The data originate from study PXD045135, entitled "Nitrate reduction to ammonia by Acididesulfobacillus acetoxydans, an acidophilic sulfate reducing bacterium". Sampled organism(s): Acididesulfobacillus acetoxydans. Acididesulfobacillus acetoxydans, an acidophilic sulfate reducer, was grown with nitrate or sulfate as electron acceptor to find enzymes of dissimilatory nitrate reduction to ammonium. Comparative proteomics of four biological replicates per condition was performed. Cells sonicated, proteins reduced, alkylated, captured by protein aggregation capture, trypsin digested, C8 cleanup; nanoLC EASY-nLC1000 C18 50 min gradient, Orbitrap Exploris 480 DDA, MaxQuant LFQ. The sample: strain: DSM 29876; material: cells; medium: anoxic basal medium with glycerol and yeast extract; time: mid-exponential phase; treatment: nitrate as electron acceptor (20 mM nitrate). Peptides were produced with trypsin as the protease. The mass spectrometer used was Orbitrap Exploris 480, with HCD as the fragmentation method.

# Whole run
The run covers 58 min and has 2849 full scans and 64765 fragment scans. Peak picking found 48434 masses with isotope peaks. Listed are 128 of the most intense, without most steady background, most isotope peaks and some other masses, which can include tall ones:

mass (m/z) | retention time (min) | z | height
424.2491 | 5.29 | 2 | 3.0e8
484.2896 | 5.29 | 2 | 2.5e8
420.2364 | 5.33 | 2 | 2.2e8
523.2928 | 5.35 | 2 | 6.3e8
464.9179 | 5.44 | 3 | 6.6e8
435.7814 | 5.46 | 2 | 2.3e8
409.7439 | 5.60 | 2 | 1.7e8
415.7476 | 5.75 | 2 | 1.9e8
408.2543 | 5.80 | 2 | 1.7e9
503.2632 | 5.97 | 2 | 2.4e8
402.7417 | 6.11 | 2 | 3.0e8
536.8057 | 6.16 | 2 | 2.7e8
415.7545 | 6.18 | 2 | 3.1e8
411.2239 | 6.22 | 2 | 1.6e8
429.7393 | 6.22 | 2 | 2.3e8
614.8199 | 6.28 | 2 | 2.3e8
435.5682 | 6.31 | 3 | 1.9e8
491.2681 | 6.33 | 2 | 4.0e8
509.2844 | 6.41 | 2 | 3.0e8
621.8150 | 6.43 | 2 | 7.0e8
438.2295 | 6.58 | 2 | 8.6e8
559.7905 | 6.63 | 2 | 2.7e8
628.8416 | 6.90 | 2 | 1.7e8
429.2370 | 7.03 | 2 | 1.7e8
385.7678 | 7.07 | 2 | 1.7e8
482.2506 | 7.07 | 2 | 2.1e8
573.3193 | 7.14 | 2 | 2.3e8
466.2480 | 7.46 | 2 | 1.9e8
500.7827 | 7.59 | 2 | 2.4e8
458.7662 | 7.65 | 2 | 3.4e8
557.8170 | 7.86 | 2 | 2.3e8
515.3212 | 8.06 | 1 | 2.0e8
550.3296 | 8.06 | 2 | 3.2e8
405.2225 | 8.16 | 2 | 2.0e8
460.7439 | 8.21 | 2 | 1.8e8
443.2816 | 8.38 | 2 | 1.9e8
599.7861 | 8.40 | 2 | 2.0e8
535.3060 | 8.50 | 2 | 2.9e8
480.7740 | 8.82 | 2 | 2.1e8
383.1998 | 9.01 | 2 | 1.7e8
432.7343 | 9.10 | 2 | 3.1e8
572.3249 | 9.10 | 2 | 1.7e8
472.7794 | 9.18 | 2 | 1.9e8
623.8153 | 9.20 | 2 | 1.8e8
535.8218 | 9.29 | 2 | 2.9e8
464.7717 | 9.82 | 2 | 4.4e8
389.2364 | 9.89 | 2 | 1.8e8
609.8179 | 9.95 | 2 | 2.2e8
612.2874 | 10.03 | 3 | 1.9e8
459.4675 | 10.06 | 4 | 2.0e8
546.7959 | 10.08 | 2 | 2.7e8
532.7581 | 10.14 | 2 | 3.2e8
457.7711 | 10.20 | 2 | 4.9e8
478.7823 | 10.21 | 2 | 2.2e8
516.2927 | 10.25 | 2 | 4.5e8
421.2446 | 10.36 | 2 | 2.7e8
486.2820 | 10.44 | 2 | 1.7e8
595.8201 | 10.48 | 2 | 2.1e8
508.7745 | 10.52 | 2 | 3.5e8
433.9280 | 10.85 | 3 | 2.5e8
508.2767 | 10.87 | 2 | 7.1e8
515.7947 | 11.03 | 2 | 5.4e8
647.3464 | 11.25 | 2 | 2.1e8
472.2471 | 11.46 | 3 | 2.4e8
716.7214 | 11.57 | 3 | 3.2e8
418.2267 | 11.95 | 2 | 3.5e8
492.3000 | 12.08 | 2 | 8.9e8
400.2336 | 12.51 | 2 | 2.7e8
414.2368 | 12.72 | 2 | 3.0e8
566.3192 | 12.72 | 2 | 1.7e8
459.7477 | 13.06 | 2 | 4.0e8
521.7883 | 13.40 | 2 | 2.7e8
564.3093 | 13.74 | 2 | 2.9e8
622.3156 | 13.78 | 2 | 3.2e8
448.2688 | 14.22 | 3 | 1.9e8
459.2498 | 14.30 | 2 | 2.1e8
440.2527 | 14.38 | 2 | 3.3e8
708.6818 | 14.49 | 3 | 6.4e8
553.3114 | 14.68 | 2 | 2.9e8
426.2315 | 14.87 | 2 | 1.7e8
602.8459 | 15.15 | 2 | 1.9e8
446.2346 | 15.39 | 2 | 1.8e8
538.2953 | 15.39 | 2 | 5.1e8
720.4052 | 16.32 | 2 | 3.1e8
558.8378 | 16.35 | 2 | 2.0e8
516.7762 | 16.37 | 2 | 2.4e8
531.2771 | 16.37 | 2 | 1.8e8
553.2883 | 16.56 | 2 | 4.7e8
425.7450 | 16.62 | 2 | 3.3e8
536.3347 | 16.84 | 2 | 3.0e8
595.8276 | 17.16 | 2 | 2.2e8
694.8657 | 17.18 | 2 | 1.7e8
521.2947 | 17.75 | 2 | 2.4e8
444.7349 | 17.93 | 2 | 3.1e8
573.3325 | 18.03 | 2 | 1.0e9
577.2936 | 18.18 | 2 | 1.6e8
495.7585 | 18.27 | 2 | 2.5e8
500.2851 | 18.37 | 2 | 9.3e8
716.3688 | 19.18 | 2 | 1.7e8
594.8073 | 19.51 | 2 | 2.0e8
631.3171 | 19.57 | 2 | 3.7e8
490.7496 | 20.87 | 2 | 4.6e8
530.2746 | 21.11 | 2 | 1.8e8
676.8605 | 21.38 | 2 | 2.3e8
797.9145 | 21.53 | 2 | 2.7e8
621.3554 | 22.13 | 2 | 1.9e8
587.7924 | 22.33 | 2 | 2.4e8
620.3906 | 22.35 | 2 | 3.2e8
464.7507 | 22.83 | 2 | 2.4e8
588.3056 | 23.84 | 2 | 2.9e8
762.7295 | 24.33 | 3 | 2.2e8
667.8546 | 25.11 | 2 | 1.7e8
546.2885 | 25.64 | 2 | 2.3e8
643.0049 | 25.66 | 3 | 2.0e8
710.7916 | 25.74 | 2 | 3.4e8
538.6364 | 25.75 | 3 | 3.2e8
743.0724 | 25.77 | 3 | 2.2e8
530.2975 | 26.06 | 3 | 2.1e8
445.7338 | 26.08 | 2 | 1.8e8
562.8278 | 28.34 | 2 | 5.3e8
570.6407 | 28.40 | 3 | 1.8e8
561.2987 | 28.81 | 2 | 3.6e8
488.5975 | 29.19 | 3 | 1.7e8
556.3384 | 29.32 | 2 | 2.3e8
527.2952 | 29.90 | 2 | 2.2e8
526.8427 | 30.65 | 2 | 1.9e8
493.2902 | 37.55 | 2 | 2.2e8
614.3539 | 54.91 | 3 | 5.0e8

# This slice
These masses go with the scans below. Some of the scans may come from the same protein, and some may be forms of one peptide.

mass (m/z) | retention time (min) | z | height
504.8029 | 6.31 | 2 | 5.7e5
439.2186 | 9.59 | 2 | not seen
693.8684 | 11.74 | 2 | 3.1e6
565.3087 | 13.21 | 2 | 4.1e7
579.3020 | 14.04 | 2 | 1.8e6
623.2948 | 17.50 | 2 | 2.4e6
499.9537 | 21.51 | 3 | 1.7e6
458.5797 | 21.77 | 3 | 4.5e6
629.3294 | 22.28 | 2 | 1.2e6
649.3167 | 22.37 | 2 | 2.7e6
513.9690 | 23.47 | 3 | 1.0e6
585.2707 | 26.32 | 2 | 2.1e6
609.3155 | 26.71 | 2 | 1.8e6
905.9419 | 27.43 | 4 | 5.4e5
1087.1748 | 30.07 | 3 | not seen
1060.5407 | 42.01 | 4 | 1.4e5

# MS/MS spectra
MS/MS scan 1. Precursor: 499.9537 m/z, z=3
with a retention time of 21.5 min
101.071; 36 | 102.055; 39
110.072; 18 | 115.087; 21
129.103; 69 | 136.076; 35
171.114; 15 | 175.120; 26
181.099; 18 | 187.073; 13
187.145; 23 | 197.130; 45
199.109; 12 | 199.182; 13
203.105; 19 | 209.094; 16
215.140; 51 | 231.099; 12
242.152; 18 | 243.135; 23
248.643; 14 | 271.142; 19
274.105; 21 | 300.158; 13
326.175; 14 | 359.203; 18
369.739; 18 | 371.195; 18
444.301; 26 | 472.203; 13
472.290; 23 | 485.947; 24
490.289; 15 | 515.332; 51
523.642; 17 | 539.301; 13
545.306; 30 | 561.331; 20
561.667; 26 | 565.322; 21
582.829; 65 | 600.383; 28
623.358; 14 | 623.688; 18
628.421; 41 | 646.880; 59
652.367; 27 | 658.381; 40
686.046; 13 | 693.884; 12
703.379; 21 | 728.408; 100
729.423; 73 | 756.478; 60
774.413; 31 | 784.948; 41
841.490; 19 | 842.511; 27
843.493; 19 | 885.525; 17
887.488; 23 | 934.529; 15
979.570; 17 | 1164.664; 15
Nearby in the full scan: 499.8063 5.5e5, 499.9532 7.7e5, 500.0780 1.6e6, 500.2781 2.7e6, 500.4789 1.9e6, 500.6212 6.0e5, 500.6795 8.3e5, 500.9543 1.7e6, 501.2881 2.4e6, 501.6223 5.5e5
Peaks accounted for: 101.071 -> imm Q; 102.055 -> imm E; 115.087 -> a2; 175.120 -> y1; 271.142 -> b3; 703.379 -> y6; 774.413 -> y7; 887.488 -> y8
Sequence: AAQVLQIAAEEAKR (prob. 0.90)
Source protein: 3-sulfolactaldehyde dehydrogenase (DEACI_1737, A0A8S0W4R4)
Further peaks fit a co-eluting peptide: LTEPTSGEIIYKGQHLEKLSPR/5 at m/z 500.08, with 215.140 -> b2; 359.203 -> y3; 472.290 -> y4; 600.383 -> y5; 842.511 -> y7; 979.570 -> y8

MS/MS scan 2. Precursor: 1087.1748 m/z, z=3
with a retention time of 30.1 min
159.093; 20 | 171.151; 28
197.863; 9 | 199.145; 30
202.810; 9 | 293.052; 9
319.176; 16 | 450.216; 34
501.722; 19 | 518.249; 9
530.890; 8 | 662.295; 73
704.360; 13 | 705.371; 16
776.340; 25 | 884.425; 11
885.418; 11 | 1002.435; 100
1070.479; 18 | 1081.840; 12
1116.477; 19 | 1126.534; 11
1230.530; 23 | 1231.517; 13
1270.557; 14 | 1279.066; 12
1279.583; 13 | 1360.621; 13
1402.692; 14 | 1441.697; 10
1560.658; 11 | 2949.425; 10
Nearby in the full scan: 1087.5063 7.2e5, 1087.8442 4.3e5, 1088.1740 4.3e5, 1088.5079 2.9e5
Peaks accounted for: 159.093 -> imm W; 171.151 -> a2; 199.145 -> b2; 319.176 -> y3; 450.216 -> y4; 501.722 -> y9^2; 662.295 -> y6; 704.360 -> b6; 776.340 -> y7; 1002.435 -> y9; 1116.477 -> y10; 1230.530 -> y11
Sequence: VVLDNYPEDKVEWLEAENNPENPDMGSR (prob. 0.90)
Source protein: Glutamine--tRNA ligase (glnS, A0A8S0VX68)

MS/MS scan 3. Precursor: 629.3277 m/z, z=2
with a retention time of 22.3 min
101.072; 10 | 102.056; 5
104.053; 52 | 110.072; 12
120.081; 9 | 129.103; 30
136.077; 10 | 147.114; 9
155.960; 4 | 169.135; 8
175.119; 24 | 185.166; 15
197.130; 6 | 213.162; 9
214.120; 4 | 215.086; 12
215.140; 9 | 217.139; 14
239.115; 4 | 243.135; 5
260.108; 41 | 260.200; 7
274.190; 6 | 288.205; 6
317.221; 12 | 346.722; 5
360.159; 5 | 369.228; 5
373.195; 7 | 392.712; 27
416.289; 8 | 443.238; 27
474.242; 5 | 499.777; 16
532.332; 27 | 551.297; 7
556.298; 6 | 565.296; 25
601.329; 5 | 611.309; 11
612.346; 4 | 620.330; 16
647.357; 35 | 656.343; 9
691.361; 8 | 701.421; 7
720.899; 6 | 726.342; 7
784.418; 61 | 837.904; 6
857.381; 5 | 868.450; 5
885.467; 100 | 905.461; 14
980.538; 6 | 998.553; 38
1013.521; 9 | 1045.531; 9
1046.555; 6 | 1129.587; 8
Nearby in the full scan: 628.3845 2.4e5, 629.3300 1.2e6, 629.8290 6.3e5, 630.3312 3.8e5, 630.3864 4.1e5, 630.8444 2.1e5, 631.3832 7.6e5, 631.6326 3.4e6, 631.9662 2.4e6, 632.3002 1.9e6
Peaks accounted for: 101.072 -> a2; 104.053 -> imm M; 110.072 -> imm H; 175.119 -> y1; 197.130 -> internal LT-18; 215.140 -> internal LT; 239.115 -> internal TH; 260.108 -> b3; 288.205 -> y2; 360.159 -> internal DML; 373.195 -> b4; 392.712 -> y6^2; 443.238 -> y7^2; 474.242 -> b5; 499.777 -> y8^2; 532.332 -> y4; 556.298 -> y9-18^2; 565.296 -> y9^2; 611.309 -> b6; 620.330 -> prec-18^2; 647.357 -> y5; 784.418 -> y6; 857.381 -> b8; 868.450 -> y7-17; 885.467 -> y7; 980.538 -> y8-18; 998.553 -> y8; 1129.587 -> y9
Sequence: GAMLTHDMLLR (prob. 0.99)
Source protein: AMP-dependent synthetase/ligase (DEACI_0916, A0A8S0WLZ5)

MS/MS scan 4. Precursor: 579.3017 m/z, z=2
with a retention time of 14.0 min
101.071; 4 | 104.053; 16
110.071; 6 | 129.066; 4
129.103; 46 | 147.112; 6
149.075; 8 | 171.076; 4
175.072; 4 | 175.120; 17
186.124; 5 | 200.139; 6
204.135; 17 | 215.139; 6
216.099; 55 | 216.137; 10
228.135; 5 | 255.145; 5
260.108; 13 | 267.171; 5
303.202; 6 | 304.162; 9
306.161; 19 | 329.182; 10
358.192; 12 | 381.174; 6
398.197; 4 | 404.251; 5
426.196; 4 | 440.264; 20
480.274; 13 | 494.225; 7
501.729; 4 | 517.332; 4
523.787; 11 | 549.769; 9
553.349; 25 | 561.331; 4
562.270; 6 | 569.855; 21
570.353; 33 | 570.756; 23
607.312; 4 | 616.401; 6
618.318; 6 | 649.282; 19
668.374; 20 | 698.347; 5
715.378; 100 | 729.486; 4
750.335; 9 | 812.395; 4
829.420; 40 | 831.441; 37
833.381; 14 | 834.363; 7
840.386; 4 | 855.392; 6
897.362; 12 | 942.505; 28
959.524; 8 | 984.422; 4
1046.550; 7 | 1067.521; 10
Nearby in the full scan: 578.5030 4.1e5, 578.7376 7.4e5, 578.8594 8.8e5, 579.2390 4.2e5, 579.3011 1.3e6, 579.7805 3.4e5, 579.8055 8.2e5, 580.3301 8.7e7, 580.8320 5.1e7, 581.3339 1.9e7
Peaks accounted for: 175.120 -> y1; 216.099 -> b2; 304.162 -> y2; 329.182 -> b3; 358.192 -> y6^2; 426.196 -> b4-17; 618.318 -> y5; 698.347 -> y6-17; 715.378 -> y6; 812.395 -> y7-17; 829.420 -> y7; 942.505 -> y8
Sequence: TNLNPNSLER (prob. 0.99)
Source protein: Glutamine--tRNA ligase (glnS, A0A8S0VX68)
Further peaks fit a co-eluting peptide: QGNKLVLTVGK/2 at m/z 578.86, with 147.112 -> y1; 204.135 -> y2; 303.202 -> y3; 404.251 -> y4; 616.401 -> y6; 729.486 -> y7

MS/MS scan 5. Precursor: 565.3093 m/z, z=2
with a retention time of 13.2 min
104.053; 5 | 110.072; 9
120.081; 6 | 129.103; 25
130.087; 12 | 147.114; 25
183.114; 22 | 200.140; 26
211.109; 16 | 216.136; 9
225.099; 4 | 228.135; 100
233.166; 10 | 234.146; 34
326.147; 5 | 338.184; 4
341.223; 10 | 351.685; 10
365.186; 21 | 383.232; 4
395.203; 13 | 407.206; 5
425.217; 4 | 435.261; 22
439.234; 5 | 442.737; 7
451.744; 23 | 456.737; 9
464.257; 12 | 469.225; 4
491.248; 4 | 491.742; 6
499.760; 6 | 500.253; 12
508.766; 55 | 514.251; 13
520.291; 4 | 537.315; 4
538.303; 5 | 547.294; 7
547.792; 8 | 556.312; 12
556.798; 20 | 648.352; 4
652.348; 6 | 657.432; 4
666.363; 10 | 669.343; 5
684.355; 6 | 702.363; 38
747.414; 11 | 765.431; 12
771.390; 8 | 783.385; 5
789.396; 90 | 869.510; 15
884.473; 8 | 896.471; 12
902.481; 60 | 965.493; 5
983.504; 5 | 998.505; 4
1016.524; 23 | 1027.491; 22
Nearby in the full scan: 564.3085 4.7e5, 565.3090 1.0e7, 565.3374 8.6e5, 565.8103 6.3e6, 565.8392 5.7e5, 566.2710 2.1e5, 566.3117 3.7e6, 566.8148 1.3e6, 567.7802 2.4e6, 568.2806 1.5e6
Peaks accounted for: 104.053 -> imm M; 110.072 -> imm H; 129.103 -> y1-18; 130.087 -> y1-17; 147.114 -> y1; 200.140 -> a2; 211.109 -> b2-17; 216.136 -> y2-18; 225.099 -> internal SH; 228.135 -> b2; 234.146 -> y2; 326.147 -> internal SHT; 338.184 -> internal LSH; 341.223 -> b3; 351.685 -> y6^2; 365.186 -> y3; 395.203 -> y7^2; 425.217 -> internal SHTV; 439.234 -> internal LSHT; 442.737 -> y8-18^2; 451.744 -> y8^2; 464.257 -> y4; 469.225 -> internal HTVM; 499.760 -> y9-18^2; 500.253 -> y9-17^2; 508.766 -> y9^2; 556.798 -> prec-17^2; 648.352 -> b6-18; 666.363 -> b6; 684.355 -> y6-18; 702.363 -> y6; 747.414 -> b7-18; 765.431 -> b7; 771.390 -> y7-18; 789.396 -> y7; 884.473 -> y8-18; 896.471 -> b8; 902.481 -> y8; 965.493 -> b9-18; 983.504 -> b9; 998.505 -> y9-18; 1016.524 -> y9
Sequence: LNLSHTVMSK (prob. 0.99)
Source protein: Glutamine--tRNA ligase (glnS, A0A8S0VX68)

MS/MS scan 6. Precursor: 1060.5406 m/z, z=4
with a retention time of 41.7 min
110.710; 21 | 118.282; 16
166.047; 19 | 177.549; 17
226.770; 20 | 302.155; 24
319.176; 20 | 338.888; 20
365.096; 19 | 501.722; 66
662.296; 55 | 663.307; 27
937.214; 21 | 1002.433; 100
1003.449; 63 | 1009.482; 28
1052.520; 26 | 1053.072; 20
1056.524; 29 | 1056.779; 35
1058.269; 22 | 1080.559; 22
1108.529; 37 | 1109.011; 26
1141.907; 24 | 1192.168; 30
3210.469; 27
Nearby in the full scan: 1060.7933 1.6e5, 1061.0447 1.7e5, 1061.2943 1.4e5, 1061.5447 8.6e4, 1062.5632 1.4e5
Against scan 2, the neutral mass is about 979.63 Da heavier. Recurring here: scan 2's y3, y6, y9 and y9^2.
Peaks accounted for: 302.155 -> b3; 319.176 -> y3; 501.722 -> y9^2; 662.296 -> y6; 1002.433 -> y9
Sequence: VMAVLKPLKVVLDNYPEDKVEWLEAENNPENPDMGSR (prob. 0.60)
Source protein: Glutamine--tRNA ligase (glnS, A0A8S0VX68), if the peptide is right

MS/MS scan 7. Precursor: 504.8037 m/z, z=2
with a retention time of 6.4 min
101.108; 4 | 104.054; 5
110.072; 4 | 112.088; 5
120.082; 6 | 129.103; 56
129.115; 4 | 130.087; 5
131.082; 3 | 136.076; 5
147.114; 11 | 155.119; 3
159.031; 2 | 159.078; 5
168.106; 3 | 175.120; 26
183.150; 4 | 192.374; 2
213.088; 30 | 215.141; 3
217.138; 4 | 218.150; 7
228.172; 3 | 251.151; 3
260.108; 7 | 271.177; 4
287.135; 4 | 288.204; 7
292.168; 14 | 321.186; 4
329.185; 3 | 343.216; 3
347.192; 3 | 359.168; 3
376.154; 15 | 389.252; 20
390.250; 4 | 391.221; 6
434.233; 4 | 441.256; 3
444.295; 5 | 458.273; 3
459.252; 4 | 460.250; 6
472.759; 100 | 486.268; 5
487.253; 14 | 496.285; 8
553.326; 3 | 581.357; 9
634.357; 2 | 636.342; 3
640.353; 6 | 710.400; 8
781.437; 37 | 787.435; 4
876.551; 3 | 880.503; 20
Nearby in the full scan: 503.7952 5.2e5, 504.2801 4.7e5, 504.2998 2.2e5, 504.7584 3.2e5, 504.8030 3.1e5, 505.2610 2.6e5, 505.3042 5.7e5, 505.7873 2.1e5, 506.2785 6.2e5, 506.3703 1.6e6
Peaks accounted for: 101.108 -> a1; 110.072 -> imm H; 112.088 -> imm R-17; 129.115 -> imm R; 175.120 -> y1; 228.172 -> b2; 347.192 -> y6-17^2; 391.221 -> y7^2; 444.295 -> y4; 581.357 -> y5; 710.400 -> y6; 781.437 -> y7; 880.503 -> y8
Sequence: KVAEHLGVR (prob. 0.99)
Source protein: GntR bacterial regulatory protein HTH signature (DEACI_0056, A0A8S0X771)

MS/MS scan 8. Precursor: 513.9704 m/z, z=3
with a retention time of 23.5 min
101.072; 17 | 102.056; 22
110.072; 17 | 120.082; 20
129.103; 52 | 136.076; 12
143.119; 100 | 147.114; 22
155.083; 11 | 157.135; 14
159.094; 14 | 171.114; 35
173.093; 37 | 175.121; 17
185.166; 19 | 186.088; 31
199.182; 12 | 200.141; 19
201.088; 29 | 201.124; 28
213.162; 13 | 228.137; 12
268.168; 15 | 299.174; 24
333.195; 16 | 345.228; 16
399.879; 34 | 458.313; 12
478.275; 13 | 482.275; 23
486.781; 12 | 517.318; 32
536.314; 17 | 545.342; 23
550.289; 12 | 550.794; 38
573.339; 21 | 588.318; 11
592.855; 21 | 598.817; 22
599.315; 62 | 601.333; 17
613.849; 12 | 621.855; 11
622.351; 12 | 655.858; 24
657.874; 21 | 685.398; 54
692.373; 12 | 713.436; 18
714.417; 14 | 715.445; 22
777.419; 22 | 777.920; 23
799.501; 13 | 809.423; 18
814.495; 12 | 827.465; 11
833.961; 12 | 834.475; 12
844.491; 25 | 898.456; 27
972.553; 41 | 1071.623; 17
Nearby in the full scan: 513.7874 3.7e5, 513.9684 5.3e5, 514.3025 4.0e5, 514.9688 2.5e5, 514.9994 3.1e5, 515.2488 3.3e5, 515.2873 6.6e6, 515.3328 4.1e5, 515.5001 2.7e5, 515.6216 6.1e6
Peaks accounted for: 101.072 -> imm Q; 102.056 -> imm E; 129.103 -> y1-18; 143.119 -> a2; 147.114 -> y1; 171.114 -> b2; 200.141 -> a3; 228.137 -> b3; 299.174 -> internal GQL; 486.781 -> y8^2; 536.314 -> y9^2; 545.342 -> y4; 592.855 -> y10^2; 685.398 -> y12^2; 715.445 -> y6; 827.465 -> y7-17; 844.491 -> y7; 972.553 -> y8; 1071.623 -> y9
Sequence: AVGQLVQEGLLERK (prob. 0.99)
Source protein: GntR bacterial regulatory protein HTH signature (DEACI_0056, A0A8S0X771)

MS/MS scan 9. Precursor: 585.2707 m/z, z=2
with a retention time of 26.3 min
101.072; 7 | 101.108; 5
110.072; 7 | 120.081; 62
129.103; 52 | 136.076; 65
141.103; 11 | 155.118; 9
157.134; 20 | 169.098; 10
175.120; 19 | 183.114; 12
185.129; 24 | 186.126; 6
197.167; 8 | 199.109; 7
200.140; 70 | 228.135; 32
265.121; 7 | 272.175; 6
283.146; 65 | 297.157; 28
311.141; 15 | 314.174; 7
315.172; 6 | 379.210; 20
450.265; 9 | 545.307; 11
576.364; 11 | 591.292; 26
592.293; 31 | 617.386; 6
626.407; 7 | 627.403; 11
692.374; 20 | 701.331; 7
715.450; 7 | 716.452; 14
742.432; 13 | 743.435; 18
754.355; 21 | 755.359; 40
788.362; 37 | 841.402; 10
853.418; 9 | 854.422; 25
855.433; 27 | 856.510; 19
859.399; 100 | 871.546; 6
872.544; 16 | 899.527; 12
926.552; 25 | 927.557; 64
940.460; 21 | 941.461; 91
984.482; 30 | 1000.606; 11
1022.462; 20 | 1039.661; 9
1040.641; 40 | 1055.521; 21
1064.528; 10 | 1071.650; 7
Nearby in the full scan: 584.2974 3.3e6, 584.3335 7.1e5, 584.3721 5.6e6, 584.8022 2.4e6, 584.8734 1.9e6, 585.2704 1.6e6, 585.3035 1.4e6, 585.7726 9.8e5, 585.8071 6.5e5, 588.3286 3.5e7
Peaks accounted for: 120.081 -> imm F; 136.076 -> imm Y; 175.120 -> y1; 283.146 -> a2; 311.141 -> b2; 701.331 -> y5; 788.362 -> y6; 859.399 -> y7; 1022.462 -> y8
Sequence: FYASDYFTR (prob. 0.99)
Source protein: Glutamine--tRNA ligase (glnS, A0A8S0VX68)
Further peaks fit a co-eluting peptide: IAEYFEQLR/2 at m/z 584.81, with 185.129 -> b2; 314.174 -> b3; 545.307 -> y4; 692.374 -> y5; 984.482 -> y7; 1055.521 -> y8

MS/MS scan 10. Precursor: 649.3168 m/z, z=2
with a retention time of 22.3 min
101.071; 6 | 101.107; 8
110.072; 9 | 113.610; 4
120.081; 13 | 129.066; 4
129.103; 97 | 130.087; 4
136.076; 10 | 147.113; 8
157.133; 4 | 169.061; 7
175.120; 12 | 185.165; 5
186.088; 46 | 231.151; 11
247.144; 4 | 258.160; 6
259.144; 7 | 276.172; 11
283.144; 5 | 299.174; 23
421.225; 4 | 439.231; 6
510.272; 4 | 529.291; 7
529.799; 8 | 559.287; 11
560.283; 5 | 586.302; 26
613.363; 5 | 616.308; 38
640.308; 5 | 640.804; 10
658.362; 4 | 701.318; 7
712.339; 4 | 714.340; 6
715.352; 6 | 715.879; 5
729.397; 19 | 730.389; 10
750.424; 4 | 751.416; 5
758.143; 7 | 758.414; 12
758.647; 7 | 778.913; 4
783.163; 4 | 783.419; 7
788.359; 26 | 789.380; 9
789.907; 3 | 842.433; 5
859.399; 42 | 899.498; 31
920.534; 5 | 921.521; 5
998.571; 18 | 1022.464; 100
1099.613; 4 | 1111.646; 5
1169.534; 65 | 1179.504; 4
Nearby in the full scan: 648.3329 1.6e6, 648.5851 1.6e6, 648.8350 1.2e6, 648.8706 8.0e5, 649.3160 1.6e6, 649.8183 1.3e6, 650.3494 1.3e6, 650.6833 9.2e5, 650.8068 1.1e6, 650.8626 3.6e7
Compared with scan 9, this peptide measures about 128.09 Da heavier. The peaks in common include that scan's y1, y5, y6 and y7. Moved by the same mass: that scan's b2 to 439.231 (b3 here).
Peaks accounted for: 101.107 -> a1; 120.081 -> imm F; 136.076 -> imm Y; 175.120 -> y1; 258.160 -> b2-18; 259.144 -> b2-17; 276.172 -> b2; 421.225 -> b3-18; 439.231 -> b3; 510.272 -> b4; 586.302 -> y4; 640.308 -> prec-18^2; 640.804 -> prec-17^2; 701.318 -> y5; 712.339 -> b6; 788.359 -> y6; 859.399 -> y7; 1022.464 -> b8; 1169.534 -> y9
Sequence: KFYASDYFTR (prob. 0.99)
Source protein: Glutamine--tRNA ligase (glnS, A0A8S0VX68)
Further peaks fit a co-eluting peptide: GQIVGLLGPNGSGK/2 at m/z 648.87, with 147.113 -> y1; 186.088 -> b2; 299.174 -> b3; 559.287 -> y6; 616.308 -> y7; 729.397 -> y8; 899.498 -> y10; 998.571 -> y11; 1111.646 -> y12

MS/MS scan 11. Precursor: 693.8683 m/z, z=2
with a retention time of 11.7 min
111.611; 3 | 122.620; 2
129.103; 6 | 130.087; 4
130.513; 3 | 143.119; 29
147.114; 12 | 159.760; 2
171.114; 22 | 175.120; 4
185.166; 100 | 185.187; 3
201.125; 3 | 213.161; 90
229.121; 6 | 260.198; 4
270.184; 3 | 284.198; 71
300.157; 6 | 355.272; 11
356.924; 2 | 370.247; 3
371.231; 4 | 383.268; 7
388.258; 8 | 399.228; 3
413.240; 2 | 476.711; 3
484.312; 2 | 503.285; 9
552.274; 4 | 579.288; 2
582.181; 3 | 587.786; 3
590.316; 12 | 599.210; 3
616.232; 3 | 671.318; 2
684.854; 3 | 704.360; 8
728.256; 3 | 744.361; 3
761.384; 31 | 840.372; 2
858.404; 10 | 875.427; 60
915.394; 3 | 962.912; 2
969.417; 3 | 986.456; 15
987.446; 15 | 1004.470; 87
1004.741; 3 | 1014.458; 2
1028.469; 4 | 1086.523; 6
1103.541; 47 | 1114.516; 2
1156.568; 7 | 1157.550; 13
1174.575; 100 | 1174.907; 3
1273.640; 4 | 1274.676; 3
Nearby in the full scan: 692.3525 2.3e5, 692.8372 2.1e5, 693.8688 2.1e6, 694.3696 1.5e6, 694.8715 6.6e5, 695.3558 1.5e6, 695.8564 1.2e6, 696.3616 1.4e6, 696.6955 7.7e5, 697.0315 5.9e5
Peaks accounted for: 129.103 -> y1-18; 130.087 -> y1-17; 143.119 -> internal VA-28; 147.114 -> y1; 171.114 -> internal VA; 185.166 -> a2; 201.125 -> internal VE-28; 213.161 -> b2; 229.121 -> internal VE; 260.198 -> y2; 270.184 -> internal VAV; 284.198 -> b3; 300.157 -> internal AVE; 355.272 -> a4; 370.247 -> y3-18; 371.231 -> y3-17; 383.268 -> b4; 388.258 -> y3; 399.228 -> internal VAVE; 503.285 -> y4; 552.274 -> y10^2; 587.786 -> y11^2; 590.316 -> y5; 704.360 -> y6; 744.361 -> y7-17; 761.384 -> y7; 858.404 -> y8-17; 875.427 -> y8; 986.456 -> y9-18; 987.446 -> y9-17; 1004.470 -> y9; 1103.541 -> y10; 1156.568 -> y11-18; 1157.550 -> y11-17; 1174.575 -> y11; 1273.640 -> y12
Sequence: IVAVENGNSDQIK (prob. 0.99)
Source protein: Monosaccharide ABC transporter substrate-binding protein, CUT2 (DEACI_1451, A0A8S0W2M5)

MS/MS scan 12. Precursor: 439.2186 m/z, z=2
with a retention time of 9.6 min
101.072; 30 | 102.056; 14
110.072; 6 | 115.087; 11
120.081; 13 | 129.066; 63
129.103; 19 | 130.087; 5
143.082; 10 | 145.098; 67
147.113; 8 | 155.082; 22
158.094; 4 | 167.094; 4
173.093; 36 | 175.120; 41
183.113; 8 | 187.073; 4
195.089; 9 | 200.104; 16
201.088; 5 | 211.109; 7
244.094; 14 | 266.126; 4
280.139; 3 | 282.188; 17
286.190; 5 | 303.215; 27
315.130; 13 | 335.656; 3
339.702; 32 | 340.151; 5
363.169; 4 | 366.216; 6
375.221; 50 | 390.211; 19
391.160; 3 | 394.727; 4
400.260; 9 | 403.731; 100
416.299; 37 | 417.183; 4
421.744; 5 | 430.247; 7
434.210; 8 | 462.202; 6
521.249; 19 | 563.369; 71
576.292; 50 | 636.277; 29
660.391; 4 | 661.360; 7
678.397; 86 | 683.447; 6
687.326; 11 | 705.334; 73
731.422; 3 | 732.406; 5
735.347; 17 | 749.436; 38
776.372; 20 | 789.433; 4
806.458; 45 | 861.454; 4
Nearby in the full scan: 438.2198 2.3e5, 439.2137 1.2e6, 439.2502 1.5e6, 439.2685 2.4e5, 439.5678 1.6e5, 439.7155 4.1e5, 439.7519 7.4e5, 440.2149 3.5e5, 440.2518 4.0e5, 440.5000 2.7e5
Peaks accounted for: 102.056 -> imm E; 145.098 -> a2; 155.082 -> b2-18; 158.094 -> y1-17; 173.093 -> b2; 175.120 -> y1; 280.139 -> y4-17^2; 390.211 -> y3; 576.292 -> y4; 687.326 -> y5-18; 705.334 -> y5; 776.372 -> y6
Sequence: TAEWNTR (prob. 0.90)
Source protein: Amino acid/polyamine transporter I (DEACI_2557, A0A8S0Y3H6)

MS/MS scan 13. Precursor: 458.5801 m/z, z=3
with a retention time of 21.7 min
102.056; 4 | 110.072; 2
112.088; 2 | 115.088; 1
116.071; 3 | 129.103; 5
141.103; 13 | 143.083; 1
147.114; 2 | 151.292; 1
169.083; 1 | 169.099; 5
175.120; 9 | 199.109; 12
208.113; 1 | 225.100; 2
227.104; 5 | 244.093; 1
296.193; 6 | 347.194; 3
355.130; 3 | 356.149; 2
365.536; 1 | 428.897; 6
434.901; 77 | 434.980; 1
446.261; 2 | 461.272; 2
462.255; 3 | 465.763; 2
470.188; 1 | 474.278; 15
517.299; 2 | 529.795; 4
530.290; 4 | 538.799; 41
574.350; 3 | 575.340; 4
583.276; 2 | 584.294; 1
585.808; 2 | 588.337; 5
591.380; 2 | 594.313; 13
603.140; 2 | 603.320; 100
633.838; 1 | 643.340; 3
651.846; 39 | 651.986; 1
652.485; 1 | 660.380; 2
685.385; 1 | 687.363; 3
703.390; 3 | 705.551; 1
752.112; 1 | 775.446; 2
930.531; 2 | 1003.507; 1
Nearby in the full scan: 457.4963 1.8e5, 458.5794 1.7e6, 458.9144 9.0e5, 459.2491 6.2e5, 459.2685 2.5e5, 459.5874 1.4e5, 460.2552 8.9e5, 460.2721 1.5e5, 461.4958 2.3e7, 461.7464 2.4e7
Peaks accounted for: 102.056 -> imm E; 112.088 -> imm R-17; 141.103 -> a2; 169.099 -> b2; 175.120 -> y1; 199.109 -> internal PE-28; 227.104 -> internal PE; 244.093 -> internal EN; 296.193 -> y4^2; 356.149 -> internal PEE; 434.901 -> y10^3; 461.272 -> y3-17; 465.763 -> y7-17^2; 470.188 -> internal PEEN; 474.278 -> y7^2; 529.795 -> y8-18^2; 530.290 -> y8-17^2; 538.799 -> y8^2; 574.350 -> y4-17; 583.276 -> internal PEENL; 591.380 -> y4; 594.313 -> y9-18^2; 603.320 -> y9^2; 643.340 -> y10-17^2; 651.846 -> y10^2; 703.390 -> y5-17; 930.531 -> y7-17
Sequence: APEENLELFRR (prob. 0.99)
Source protein: Glutamine--tRNA ligase (glnS, A0A8S0VX68)

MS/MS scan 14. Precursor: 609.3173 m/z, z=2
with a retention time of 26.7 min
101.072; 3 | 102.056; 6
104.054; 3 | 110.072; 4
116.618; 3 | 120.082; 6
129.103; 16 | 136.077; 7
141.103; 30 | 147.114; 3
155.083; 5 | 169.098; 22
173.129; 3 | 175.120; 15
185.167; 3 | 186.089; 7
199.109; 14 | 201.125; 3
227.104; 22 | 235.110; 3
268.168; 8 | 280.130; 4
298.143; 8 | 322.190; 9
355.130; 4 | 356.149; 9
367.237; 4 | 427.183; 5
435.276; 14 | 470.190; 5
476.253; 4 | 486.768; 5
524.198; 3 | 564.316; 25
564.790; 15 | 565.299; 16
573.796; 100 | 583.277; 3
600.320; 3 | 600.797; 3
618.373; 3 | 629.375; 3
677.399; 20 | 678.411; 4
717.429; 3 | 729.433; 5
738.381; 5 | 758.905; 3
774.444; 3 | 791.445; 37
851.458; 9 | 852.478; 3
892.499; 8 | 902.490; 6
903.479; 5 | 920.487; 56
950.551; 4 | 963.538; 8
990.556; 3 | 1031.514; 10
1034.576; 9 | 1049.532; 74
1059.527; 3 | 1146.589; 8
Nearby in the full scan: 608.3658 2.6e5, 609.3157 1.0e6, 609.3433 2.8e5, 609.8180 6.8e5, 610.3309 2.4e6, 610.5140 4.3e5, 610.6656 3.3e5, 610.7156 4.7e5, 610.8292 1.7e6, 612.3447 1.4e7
Relative to scan 13, the neutral mass is about 156.10 Da lighter. Shared peaks include that scan's b2 and y1. Shifted by that mass, divided by the ion's charge: that scan's y4 to 435.276 (y3 here), y10^2 to 573.796 (y9^2 here).
Peaks accounted for: 102.056 -> imm E; 120.082 -> imm F; 141.103 -> a2; 169.098 -> b2; 175.120 -> y1; 199.109 -> internal PE-28; 227.104 -> internal PE; 280.130 -> b3-18; 298.143 -> b3; 322.190 -> y2; 356.149 -> internal PEE; 427.183 -> b4; 435.276 -> y3; 470.190 -> internal PEEN; 524.198 -> b5-17; 564.316 -> y4; 564.790 -> y9-18^2; 573.796 -> y9^2; 583.277 -> internal PEENL; 600.797 -> prec-17^2; 677.399 -> y5; 791.445 -> y6; 920.487 -> y7; 1031.514 -> y8-18; 1049.532 -> y8; 1146.589 -> y9
Sequence: APEENLELFR (prob. 0.99)
Source protein: Glutamine--tRNA ligase (glnS, A0A8S0VX68)
Further peaks fit a co-eluting peptide: PGLVLVYTGNGK/2 at m/z 609.35, with 147.114 -> y1; 155.083 -> b2; 268.168 -> b3; 367.237 -> b4; 476.253 -> y5; 738.381 -> y7

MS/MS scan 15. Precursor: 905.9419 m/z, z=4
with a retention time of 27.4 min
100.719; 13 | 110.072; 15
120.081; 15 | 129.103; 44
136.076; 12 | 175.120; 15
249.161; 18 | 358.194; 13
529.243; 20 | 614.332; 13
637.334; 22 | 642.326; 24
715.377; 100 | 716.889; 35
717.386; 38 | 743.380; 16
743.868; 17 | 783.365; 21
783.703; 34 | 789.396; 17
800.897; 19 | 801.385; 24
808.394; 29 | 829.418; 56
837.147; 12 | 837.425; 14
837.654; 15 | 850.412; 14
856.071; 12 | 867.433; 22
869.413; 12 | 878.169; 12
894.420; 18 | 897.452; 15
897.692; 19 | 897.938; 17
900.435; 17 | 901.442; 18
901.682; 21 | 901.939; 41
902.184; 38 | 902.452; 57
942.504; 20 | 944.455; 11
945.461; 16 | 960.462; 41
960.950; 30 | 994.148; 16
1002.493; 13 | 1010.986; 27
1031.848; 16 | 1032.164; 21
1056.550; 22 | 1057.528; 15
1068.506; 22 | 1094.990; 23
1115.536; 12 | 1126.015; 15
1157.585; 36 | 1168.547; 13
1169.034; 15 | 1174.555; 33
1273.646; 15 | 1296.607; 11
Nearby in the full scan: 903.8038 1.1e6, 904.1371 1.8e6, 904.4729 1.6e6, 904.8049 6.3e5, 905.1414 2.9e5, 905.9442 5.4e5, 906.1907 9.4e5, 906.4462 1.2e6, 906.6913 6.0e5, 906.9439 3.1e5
Compared with scan 4, the neutral mass is about 2463.15 Da heavier. Recurring here: that scan's y1, y6, y6^2, y7 and y8.
Peaks accounted for: 110.072 -> imm H; 120.081 -> imm F; 136.076 -> imm Y; 175.120 -> y1; 249.161 -> a2; 358.194 -> y6^2; 529.243 -> b4; 614.332 -> a5; 637.334 -> b10^2; 642.326 -> b5; 715.377 -> y6; 716.889 -> y12^2; 717.386 -> y12^2 13C; 743.380 -> b12^2; 783.365 -> y21^3; 783.703 -> y21^3 13C; 789.396 -> b6; 800.897 -> b13^2; 829.418 -> y7; 867.433 -> y15^2; 901.442 -> prec-18^4; 901.682 -> prec-17^4; 901.939 -> prec-17^4 13C; 902.184 -> prec-17^4 13C2; 942.504 -> y8; 944.455 -> b16^2; 960.462 -> y17^2; 1010.986 -> y18^2; 1056.550 -> y9; 1068.506 -> y19^2; 1094.990 -> b19^2; 1115.536 -> y29^3; 1126.015 -> y20^2; 1157.585 -> y10; 1174.555 -> y21^2; 1273.646 -> b10
Sequence: LYDHLFLKENPDDTGEGEDFKTNLNPNSLER (prob. 0.99)
Source protein: Glutamine--tRNA ligase (glnS, A0A8S0VX68)

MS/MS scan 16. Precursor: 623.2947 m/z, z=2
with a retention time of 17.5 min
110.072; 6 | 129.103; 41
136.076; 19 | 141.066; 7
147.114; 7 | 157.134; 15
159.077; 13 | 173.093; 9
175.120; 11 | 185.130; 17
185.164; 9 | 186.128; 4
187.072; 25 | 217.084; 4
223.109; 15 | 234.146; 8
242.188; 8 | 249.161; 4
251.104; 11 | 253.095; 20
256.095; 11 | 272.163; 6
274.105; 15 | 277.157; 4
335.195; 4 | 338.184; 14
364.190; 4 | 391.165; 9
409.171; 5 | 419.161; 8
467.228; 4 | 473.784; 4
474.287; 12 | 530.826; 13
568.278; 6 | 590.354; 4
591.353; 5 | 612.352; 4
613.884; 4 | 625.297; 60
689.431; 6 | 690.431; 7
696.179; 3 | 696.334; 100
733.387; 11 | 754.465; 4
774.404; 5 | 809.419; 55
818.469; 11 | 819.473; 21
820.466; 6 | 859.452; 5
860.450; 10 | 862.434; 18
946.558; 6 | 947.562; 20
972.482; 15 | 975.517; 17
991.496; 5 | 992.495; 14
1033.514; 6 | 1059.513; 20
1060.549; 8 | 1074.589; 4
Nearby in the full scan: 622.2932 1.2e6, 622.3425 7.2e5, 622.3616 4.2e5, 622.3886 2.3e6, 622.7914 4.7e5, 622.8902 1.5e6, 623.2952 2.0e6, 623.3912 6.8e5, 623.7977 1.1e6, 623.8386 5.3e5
Peaks accounted for: 136.076 -> imm Y; 159.077 -> a2; 175.120 -> y1; 187.072 -> b2; 217.084 -> internal ES; 223.109 -> internal SY-28; 249.161 -> internal YL-28; 251.104 -> internal SY; 256.095 -> b3-18; 274.105 -> b3; 277.157 -> internal YL; 338.184 -> y2; 364.190 -> internal SYL; 419.161 -> b4-18; 467.228 -> y3; 568.278 -> y4; 625.297 -> y5; 696.334 -> y6; 809.419 -> y7; 972.482 -> y8; 1059.513 -> y9
Sequence: GESYLAGTEYR (prob. 0.99)
Source protein: Uncharacterized protein (DEACI_1334, A0A8S0XWF9)
Further peaks fit a co-eluting peptide: AIIKEVALATSK/2 at m/z 622.39, with 147.114 -> y1; 185.130 -> b2; 234.146 -> y2; 335.195 -> y3; 590.354 -> y6; 818.469 -> y8; 946.558 -> y9

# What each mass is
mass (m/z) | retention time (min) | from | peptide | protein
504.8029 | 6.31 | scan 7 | KVAEHLGVR | GntR bacterial regulatory protein HTH signature (A0A8S0X771)
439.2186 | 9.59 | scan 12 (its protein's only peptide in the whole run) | TAEWNTR | Amino acid/polyamine transporter I (A0A8S0Y3H6) (rests on one peptide)
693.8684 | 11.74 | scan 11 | IVAVENGNSDQIK | Monosaccharide ABC transporter substrate-binding protein, CUT2 (A0A8S0W2M5)
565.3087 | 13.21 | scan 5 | LNLSHTVMSK | glnS
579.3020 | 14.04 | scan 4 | TNLNPNSLER | glnS
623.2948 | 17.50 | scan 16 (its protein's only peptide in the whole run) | GESYLAGTEYR | Uncharacterized protein (A0A8S0XWF9) (rests on one peptide)
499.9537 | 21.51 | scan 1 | AAQVLQIAAEEAKR | 3-sulfolactaldehyde dehydrogenase (A0A8S0W4R4)
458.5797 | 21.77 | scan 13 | APEENLELFRR | glnS
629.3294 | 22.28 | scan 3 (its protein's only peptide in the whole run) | GAMLTHDMLLR | AMP-dependent synthetase/ligase (A0A8S0WLZ5) (rests on one peptide)
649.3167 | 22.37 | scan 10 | KFYASDYFTR | glnS
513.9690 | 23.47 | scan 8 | AVGQLVQEGLLERK | GntR bacterial regulatory protein HTH signature (A0A8S0X771)
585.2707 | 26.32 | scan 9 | FYASDYFTR | glnS
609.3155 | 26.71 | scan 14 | APEENLELFR | glnS
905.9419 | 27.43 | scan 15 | LYDHLFLKENPDDTGEGEDFKTNLNPNSLER | glnS
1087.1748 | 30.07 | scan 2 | VVLDNYPEDKVEWLEAENNPENPDMGSR | glnS
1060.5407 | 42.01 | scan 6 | VMAVLKPLKVVLDNYPEDKVEWLEAENNPENPDMGSR (uncertain) | glnS, if the peptide is right

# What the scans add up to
- Scans 2, 4, 5, 9, 10, 13, 14 and 15: 8 peptides of Glutamine--tRNA ligase (glnS, A0A8S0VX68). These scans cover residues 106-115, 159-169, 271-280, 361-388 and 483-513 of its 573 residues. Scan 6 may belong here too.
- Scans 7 and 8: 2 peptides of GntR bacterial regulatory protein HTH signature (DEACI_0056, A0A8S0X771). These scans cover residues 53-66 and 196-204 of its 255 residues.